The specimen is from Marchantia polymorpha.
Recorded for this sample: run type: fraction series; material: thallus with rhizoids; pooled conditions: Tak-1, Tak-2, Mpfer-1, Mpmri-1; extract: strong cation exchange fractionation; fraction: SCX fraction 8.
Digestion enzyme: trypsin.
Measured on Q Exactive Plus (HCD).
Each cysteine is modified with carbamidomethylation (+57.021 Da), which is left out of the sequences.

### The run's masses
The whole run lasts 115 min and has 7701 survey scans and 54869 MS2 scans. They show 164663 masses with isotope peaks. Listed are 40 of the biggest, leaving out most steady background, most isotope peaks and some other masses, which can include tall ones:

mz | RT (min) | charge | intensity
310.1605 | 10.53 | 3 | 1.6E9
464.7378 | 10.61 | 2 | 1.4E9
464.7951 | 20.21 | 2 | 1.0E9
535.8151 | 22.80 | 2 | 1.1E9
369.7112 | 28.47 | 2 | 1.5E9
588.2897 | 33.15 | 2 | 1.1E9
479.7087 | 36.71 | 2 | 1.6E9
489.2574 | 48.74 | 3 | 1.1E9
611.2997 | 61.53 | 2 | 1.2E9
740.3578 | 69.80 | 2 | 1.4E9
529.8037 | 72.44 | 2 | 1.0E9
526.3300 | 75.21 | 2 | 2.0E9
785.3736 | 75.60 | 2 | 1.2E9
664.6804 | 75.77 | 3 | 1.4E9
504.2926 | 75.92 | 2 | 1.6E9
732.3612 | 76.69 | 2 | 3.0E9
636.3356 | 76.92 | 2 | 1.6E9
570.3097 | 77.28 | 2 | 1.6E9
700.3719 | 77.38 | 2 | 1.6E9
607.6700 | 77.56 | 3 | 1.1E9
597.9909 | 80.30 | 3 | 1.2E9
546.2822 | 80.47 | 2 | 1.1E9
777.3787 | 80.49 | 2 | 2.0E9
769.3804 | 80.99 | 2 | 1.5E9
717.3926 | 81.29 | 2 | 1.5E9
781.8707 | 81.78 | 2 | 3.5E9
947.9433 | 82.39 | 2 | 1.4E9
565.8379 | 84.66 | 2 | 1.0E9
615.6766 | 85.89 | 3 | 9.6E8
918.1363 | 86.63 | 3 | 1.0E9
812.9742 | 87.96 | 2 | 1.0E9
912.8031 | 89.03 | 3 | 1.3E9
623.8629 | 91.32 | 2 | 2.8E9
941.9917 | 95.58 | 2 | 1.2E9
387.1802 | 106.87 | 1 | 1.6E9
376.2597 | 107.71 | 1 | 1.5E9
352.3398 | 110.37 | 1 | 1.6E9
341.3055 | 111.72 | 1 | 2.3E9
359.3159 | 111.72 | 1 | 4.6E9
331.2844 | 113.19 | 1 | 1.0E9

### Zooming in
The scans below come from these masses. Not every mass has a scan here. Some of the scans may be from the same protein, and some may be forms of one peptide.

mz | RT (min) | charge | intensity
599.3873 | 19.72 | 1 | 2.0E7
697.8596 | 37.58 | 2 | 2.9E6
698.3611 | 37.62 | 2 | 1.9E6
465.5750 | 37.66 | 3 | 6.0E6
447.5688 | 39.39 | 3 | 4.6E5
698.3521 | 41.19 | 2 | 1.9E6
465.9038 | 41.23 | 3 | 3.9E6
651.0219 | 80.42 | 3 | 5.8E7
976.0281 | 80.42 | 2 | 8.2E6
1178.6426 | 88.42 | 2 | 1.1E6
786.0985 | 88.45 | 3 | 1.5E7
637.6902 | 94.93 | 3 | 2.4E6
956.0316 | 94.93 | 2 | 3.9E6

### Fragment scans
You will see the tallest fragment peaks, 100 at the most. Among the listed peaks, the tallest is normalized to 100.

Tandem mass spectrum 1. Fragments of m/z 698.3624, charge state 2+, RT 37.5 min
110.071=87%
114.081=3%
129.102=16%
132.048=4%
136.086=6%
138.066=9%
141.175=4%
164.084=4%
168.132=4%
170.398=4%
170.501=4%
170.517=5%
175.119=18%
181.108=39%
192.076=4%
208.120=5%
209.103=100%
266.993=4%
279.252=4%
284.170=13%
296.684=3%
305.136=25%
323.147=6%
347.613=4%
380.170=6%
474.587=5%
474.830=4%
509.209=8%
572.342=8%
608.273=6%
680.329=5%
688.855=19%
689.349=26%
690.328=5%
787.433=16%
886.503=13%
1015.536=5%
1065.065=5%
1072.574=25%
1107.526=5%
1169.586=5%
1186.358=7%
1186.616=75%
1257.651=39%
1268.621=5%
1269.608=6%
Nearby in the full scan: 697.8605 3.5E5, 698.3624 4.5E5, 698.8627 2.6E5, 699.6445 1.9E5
First choice: HANGEVNTGINIR via the M+1 peak - firm, 99%
Matched peaks:
175.119 y1+ +R
572.342 y5+
787.433 y7+ +NT
886.503 y8+ +V
1015.536 y9+ +E
1072.574 y10+ +G
1186.616 y11+ +N
1257.651 y12+ +A
209.103 b2+ +HA
323.147 b3+ +N
380.170 b4+ +G
509.209 b5+ +E
608.273 b6+ +V
1107.526 b11+
1169.586 y11-NH3+
305.136 b3-H2O+
181.108 a2+
688.855 p-H2O++
689.349 p-NH3++
110.071 H immonium

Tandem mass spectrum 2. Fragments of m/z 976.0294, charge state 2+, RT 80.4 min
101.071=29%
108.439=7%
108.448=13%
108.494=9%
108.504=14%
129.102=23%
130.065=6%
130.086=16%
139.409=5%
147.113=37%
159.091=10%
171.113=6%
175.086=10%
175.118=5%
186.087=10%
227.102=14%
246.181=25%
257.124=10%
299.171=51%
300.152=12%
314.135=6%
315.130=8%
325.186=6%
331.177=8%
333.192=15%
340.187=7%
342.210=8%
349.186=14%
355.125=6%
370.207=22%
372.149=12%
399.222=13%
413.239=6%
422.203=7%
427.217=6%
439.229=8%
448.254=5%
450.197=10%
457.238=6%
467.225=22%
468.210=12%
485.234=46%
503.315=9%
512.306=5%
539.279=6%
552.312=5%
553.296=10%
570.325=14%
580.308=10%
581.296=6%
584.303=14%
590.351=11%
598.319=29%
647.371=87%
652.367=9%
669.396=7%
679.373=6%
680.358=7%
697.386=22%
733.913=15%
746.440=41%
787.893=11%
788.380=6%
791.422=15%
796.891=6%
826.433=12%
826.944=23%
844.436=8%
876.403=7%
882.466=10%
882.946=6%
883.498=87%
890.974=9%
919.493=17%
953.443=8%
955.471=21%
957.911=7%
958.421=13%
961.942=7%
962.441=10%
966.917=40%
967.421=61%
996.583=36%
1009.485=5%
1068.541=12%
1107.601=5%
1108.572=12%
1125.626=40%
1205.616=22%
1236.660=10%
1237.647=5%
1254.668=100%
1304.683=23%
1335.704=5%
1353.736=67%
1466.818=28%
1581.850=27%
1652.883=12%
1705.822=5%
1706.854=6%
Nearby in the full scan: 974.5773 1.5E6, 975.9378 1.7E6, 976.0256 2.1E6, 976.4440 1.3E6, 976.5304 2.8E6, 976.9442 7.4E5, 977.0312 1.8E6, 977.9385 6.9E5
First choice: LGQADLVEEIHVGSGSIVK - firm, 99%
Matched peaks:
147.113 y1+ +K
246.181 y2+ +V
503.315 y5+ +GSI
590.351 y6+ +S
647.371 y7+ +G
746.440 y8+ +V
883.498 y9+ +H
996.583 y10+ +I
1125.626 y11+ +E
1254.668 y12+ +E
1353.736 y13+ +V
1466.818 y14+ +L
733.913 y14++
1581.850 y15+ +D
791.422 y15++
1652.883 y16+ +A
826.944 y16++
890.974 y17++ +Q
919.493 y18++ +G
171.113 b2+ +LG
299.171 b3+ +Q
370.207 b4+ +A
485.234 b5+ +D
598.319 b6+ +L
697.386 b7+ +V
826.433 b8+ +E
955.471 b9+ +E
1205.616 b11+ +IH
1304.683 b12+ +V
796.891 b16++
129.102 y1-H2O+
130.086 y1-NH3+
1236.660 y12-H2O+
1237.647 y12-NH3+
882.466 y17-NH3++
467.225 b5-H2O+
468.210 b5-NH3+
580.308 b6-H2O+
581.296 b6-NH3+
679.373 b7-H2O+
680.358 b7-NH3+
787.893 b16-H2O++
788.380 b16-NH3++
844.436 b17-H2O++
457.238 a5+
570.325 a6+
669.396 a7+
186.087 internal-GQ
257.124 internal-GQA
315.130 internal-QAD
372.149 internal-GQAD
399.222 internal-ADLV
101.071 Q immonium

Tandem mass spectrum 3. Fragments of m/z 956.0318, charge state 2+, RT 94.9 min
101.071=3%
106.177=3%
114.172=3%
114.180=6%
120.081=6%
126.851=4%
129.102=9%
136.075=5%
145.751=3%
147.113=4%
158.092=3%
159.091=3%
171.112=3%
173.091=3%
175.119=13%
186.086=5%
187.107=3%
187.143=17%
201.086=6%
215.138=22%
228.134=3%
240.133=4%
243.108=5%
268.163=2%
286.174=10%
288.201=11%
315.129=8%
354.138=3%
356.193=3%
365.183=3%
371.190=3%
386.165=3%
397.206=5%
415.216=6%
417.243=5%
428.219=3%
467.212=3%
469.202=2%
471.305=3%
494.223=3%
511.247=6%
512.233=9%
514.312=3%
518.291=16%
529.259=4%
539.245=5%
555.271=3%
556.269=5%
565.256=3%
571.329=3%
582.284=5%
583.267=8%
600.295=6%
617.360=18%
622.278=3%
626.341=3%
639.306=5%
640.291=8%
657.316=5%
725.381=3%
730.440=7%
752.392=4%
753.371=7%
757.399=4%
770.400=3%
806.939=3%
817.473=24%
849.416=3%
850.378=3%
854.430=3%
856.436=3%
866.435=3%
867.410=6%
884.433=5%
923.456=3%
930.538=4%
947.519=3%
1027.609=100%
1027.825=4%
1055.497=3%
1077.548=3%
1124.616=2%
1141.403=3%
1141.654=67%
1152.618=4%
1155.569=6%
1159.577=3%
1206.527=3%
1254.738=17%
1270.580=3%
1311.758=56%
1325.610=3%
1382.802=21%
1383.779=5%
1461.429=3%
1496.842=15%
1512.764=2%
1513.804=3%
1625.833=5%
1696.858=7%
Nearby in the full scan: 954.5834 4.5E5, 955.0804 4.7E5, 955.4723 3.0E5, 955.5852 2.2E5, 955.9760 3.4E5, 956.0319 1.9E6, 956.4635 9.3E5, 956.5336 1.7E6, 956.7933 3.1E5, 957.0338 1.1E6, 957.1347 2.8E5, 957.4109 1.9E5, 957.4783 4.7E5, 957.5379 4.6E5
First choice: TLAENAGLNPISIVTELR - firm, 99%
Matched peaks:
175.119 y1+ +R
288.201 y2+ +L
417.243 y3+ +E
518.291 y4+ +T
617.360 y5+ +V
730.440 y6+ +I
817.473 y7+ +S
1027.609 y9+ +PI
514.312 y9++
1141.654 y10+ +N
571.329 y10++
1254.738 y11+ +L
1311.758 y12+ +G
1382.802 y13+ +A
1496.842 y14+ +N
215.138 b2+ +TL
286.174 b3+ +A
415.216 b4+ +E
529.259 b5+ +N
600.295 b6+ +A
657.316 b7+ +G
770.400 b8+ +L
884.433 b9+ +N
158.092 y1-NH3+
1124.616 y10-NH3+
268.163 b3-H2O+
397.206 b4-H2O+
511.247 b5-H2O+
512.233 b5-NH3+
582.284 b6-H2O+
583.267 b6-NH3+
639.306 b7-H2O+
640.291 b7-NH3+
752.392 b8-H2O+
753.371 b8-NH3+
866.435 b9-H2O+
867.410 b9-NH3+
1077.548 b11-NH3+
187.143 a2+
947.519 p-NH3++
171.112 internal-GL
173.091 internal-AE-CO
186.086 internal-NA
201.086 internal-AE
228.134 internal-LN
243.108 internal-NAG
315.129 internal-AEN
356.193 internal-NAGL
386.165 internal-AENA

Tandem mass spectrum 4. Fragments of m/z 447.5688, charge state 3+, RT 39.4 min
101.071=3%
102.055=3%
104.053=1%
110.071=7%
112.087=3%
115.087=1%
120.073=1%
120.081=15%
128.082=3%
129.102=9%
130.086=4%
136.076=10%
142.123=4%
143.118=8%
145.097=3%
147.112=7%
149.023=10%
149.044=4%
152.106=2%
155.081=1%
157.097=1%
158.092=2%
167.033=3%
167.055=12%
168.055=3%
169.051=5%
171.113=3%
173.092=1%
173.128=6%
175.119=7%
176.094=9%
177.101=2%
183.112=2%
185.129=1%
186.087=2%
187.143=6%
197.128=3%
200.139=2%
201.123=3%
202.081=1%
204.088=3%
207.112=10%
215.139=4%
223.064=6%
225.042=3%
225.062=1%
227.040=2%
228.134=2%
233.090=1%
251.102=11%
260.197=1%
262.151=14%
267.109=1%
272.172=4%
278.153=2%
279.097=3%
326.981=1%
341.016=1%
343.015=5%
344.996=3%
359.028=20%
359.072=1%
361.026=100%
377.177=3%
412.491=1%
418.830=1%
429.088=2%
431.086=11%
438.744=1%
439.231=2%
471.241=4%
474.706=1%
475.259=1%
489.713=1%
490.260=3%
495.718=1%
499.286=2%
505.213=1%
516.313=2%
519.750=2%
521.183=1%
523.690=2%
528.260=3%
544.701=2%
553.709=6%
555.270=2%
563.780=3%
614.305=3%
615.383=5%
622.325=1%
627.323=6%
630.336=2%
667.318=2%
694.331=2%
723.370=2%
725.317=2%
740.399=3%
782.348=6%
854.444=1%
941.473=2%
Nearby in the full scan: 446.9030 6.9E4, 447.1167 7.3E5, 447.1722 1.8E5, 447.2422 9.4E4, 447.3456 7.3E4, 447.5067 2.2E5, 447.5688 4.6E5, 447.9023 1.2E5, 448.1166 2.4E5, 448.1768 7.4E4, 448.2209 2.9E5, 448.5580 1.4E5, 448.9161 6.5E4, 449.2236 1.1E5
First choice: LTANSNLHLDSR - firm, 99%
Matched peaks:
175.119 y1+ +R
262.151 y2+ +S
377.177 y3+ +D
490.260 y4+ +L
627.323 y5+ +H
740.399 y6+ +L
854.444 y7+ +N
941.473 y8+ +S
471.241 y8++
528.260 y9++ +N
563.780 y10++ +A
614.305 y11++ +T
215.139 b2+ +LT
158.092 y1-NH3+
723.370 y6-NH3+
519.750 y9-NH3++
555.270 y10-NH3++
197.128 b2-H2O+
187.143 a2+
110.071 H immonium
112.087 R-NH3 immonium

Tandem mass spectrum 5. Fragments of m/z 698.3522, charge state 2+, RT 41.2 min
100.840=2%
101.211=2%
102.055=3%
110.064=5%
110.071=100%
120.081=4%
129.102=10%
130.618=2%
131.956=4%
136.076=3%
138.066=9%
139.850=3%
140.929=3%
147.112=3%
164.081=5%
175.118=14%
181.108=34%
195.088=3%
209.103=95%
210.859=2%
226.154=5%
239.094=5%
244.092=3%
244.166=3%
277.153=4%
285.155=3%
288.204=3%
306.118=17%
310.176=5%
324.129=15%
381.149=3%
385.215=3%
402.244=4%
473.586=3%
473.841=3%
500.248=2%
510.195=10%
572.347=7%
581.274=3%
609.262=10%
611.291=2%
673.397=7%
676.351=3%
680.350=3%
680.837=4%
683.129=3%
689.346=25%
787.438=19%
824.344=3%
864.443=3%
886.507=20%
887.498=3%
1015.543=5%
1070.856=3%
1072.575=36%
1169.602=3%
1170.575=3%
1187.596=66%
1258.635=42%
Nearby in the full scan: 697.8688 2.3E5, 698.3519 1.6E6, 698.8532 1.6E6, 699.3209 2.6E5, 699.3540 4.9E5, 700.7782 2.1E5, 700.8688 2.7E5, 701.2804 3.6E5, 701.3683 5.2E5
First choice: HAN[Deamidated]GEVNTGINIR - firm, 99%
Matched peaks:
175.118 y1+ +R
288.204 y2+ +I
402.244 y3+ +N
572.347 y5+ +GI
673.397 y6+ +T
787.438 y7+ +N
886.507 y8+ +V
1015.543 y9+ +E
1072.575 y10+ +G
1187.596 y11+ +N[Deamidated]
1258.635 y12+ +A
209.103 b2+ +HA
324.129 b3+ +N[Deamidated]
381.149 b4+ +G
510.195 b5+ +E
609.262 b6+ +V
824.344 b8+ +NT
611.291 b12++
385.215 y3-NH3+
1169.602 y11-H2O+
1170.575 y11-NH3+
306.118 b3-H2O+
181.108 a2+
689.346 p-H2O++
244.092 internal-AN[Deamidated]G
285.155 internal-GIN
102.055 E immonium
110.071 H immonium

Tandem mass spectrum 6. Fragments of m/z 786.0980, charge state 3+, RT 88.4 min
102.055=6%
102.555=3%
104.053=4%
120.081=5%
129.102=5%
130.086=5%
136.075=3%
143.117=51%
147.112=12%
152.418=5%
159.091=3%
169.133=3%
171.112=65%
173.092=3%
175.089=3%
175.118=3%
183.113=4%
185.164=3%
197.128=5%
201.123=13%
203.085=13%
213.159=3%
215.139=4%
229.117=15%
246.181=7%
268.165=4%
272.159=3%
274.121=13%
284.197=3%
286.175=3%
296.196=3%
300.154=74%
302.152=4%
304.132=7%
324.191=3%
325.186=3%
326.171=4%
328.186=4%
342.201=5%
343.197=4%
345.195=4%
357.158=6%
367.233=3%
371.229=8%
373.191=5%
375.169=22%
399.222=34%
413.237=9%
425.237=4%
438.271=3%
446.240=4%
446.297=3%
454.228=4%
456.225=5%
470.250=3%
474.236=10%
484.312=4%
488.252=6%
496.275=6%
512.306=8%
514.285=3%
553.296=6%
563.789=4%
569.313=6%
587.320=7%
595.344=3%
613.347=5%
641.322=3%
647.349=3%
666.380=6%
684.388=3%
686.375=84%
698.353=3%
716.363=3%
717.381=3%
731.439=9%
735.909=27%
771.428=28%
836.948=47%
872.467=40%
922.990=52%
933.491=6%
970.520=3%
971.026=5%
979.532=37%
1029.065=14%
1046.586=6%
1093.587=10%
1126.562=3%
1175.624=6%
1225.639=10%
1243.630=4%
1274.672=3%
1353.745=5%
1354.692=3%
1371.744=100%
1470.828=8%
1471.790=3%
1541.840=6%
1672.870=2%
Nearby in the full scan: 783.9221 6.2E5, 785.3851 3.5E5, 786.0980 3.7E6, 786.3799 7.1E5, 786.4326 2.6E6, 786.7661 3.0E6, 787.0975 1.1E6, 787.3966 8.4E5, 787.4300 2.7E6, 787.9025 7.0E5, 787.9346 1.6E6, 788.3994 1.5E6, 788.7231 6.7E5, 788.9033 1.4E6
First choice: AVEVLTAMAVPVELSDRESLVK - firm, 99%
Matched peaks:
147.112 y1+ +K
246.181 y2+ +V
446.297 y4+ +SL
731.439 y6+ +RE
933.491 y8+ +SD
1046.586 y9+ +L
1175.624 y10+ +E
1371.744 y12+ +PV
686.375 y12++
735.909 y13++ +V
1541.840 y14+ +A
771.428 y14++
836.948 y15++ +M
872.467 y16++ +A
922.990 y17++ +T
979.532 y18++ +L
1029.065 y19++ +V
1093.587 y20++ +E
171.112 b2+ +AV
300.154 b3+ +E
399.222 b4+ +V
512.306 b5+ +L
613.347 b6+ +T
684.388 b7+ +A
129.102 y1-H2O+
130.086 y1-NH3+
215.139 y4-NH3++
1353.745 y12-H2O+
970.520 y18-H2O++
971.026 y18-NH3++
595.344 b6-H2O+
666.380 b7-H2O+
143.117 a2+
272.159 a3+
371.229 a4+
484.312 a5+
169.133 internal-VP-CO
173.092 internal-TA
175.089 internal-AM-CO
183.113 internal-LS-H2O
185.164 internal-VL-CO
197.128 internal-VP
201.123 internal-LS
203.085 internal-AM
213.159 internal-VL
229.117 internal-VE
268.165 internal-AVP
274.121 internal-AMA
286.175 internal-LTA
296.196 internal-VPV
302.152 internal-MAV
304.132 internal-TAM
324.191 internal-EVL-H2O
326.171 internal-PVE
328.186 internal-VEV
342.201 internal-EVL
367.233 internal-AVPV
373.191 internal-AMAV
375.169 internal-TAMA
425.237 internal-VPVE
102.055 E immonium
104.053 M immonium

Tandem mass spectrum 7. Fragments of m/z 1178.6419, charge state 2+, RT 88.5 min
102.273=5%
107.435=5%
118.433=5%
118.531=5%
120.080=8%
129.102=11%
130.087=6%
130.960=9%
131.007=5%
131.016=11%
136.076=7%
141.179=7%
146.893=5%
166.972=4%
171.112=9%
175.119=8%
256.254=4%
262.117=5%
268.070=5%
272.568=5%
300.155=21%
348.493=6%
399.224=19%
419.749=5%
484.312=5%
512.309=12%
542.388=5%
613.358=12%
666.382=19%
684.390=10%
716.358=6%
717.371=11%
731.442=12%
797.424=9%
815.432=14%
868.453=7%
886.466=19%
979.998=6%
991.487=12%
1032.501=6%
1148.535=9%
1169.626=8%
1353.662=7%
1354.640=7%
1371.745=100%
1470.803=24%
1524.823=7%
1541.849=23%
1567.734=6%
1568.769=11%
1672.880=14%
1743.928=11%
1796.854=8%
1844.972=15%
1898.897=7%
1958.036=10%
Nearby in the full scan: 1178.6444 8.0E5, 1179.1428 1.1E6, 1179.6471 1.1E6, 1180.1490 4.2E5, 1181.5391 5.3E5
Same neutral mass as scan 6, at another charge and at about the same time. Shared peaks include scan 6's b3+, b4+, b5+, b6+, b7+, y6+, y12+ and y14+.
First choice: AVEVLTAMAVPVELSDRESLVK - good, 90%
Matched peaks:
731.442 y6+
1371.745 y12+
1470.803 y13+ +V
1541.849 y14+ +A
1672.880 y15+ +M
1743.928 y16+ +A
1844.972 y17+ +T
1958.036 y18+ +L
171.112 b2+ +AV
300.155 b3+ +E
399.224 b4+ +V
512.309 b5+ +L
613.358 b6+ +T
684.390 b7+ +A
815.432 b8+ +M
886.466 b9+ +A
129.102 y1-H2O+
130.087 y1-NH3+
1524.823 y14-NH3+
666.382 b7-H2O+
797.424 b8-H2O+
868.453 b9-H2O+
484.312 a5+
1169.626 p-H2O++

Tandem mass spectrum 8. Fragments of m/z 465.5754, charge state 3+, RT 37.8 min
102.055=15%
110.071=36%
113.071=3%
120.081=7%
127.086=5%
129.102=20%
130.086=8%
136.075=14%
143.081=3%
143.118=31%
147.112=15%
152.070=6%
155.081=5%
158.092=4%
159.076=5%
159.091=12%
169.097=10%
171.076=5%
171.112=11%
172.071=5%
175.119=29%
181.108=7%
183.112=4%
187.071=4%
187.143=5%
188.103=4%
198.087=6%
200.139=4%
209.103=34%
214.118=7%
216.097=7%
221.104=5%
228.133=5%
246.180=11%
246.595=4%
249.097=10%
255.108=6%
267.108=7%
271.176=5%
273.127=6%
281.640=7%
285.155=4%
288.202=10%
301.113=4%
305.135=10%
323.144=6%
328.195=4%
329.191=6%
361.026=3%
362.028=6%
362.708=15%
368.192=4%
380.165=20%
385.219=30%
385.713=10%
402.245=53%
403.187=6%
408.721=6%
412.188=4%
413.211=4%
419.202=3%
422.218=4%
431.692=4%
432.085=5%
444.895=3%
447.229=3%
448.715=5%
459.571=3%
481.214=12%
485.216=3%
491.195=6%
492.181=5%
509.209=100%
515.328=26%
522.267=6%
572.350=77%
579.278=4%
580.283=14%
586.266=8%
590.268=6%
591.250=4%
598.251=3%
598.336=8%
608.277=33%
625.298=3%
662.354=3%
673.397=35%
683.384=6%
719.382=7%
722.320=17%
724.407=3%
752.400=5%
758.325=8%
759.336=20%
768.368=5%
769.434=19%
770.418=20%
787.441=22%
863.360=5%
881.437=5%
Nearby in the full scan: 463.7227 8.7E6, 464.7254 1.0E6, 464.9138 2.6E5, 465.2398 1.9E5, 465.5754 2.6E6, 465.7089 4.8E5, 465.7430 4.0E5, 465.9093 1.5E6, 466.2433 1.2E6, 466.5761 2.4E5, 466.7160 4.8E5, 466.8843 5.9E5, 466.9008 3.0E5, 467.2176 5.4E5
Against scan 5, the neutral mass is about 0.99 Da lighter. Shared peaks include scan 5's b2+, y1+, y2+, y3+, y5+, y6+ and y7+. Moved by the same mass: scan 5's b3+ to 323.144, b4+ to 380.165, b5+ to 509.209, b6+ to 608.277.
First choice: HANGEVNTGINIR - firm, 99%
Matched peaks:
175.119 y1+ +R
288.202 y2+ +I
402.245 y3+ +N
515.328 y4+ +I
572.350 y5+ +G
673.397 y6+ +T
787.441 y7+ +N
209.103 b2+ +HA
323.144 b3+ +N
380.165 b4+ +G
509.209 b5+ +E
255.108 b5++
608.277 b6+ +V
722.320 b7+ +N
412.188 b8++ +T
158.092 y1-NH3+
271.176 y2-NH3+
385.219 y3-NH3+
328.195 y6-H2O++
769.434 y7-H2O+
770.418 y7-NH3+
385.713 y7-NH3++
305.135 b3-H2O+
491.195 b5-H2O+
492.181 b5-NH3+
246.595 b5-NH3++
590.268 b6-H2O+
591.250 b6-NH3+
863.360 b9-NH3+
431.692 b9-H2O++
181.108 a2+
481.214 a5+
580.283 a6+
459.571 p-H2O+++
143.118 internal-GI-CO
159.076 internal-TG
171.112 internal-GI
172.071 internal-NG
187.071 internal-GE
188.103 internal-NT-CO
198.087 internal-NT-H2O
200.139 internal-IN-CO
214.118 internal-VN
216.097 internal-NT
228.133 internal-IN
285.155 internal-GIN
301.113 internal-NGE
102.055 E immonium
110.071 H immonium

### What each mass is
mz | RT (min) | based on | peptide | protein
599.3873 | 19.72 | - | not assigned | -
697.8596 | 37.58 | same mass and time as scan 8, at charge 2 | HANGEVNTGINIR | T-complex protein 1 subunit delta (A0AAF6BRW2)
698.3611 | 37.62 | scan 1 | HANGEVNTGINIR via the M+1 peak | T-complex protein 1 subunit delta (A0AAF6BRW2)
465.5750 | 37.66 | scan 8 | HANGEVNTGINIR | T-complex protein 1 subunit delta (A0AAF6BRW2)
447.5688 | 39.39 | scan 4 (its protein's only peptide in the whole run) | LTANSNLHLDSR | UDP-N-acetylglucosamine--peptide N-acetylglucosaminyltransferase SPINDLY (A0A176WJ16) (rests on one peptide)
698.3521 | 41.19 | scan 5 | HAN[Deamidated]GEVNTGINIR | T-complex protein 1 subunit delta (A0AAF6BRW2)
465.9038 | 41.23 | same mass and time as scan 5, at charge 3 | HAN[Deamidated]GEVNTGINIR | T-complex protein 1 subunit delta (A0AAF6BRW2)
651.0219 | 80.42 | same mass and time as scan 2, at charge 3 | LGQADLVEEIHVGSGSIVK | T-complex protein 1 subunit delta (A0AAF6BRW2)
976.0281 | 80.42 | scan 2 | LGQADLVEEIHVGSGSIVK | T-complex protein 1 subunit delta (A0AAF6BRW2)
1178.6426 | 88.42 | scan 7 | AVEVLTAMAVPVELSDRESLVK | T-complex protein 1 subunit delta (A0AAF6BRW2)
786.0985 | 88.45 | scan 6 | AVEVLTAMAVPVELSDRESLVK | T-complex protein 1 subunit delta (A0AAF6BRW2)
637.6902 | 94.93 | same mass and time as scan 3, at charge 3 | TLAENAGLNPISIVTELR | T-complex protein 1 subunit delta (A0AAF6BRW2)
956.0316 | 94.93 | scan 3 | TLAENAGLNPISIVTELR | T-complex protein 1 subunit delta (A0AAF6BRW2)

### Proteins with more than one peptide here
- Scans 1, 2, 3, 5, 6, 7 and 8: 4 peptides of T-complex protein 1 subunit delta (Mp_6g14150, A0AAF6BRW2). These scans cover residues 138-159, 352-370, 459-476 and 479-491 of its 534 residues.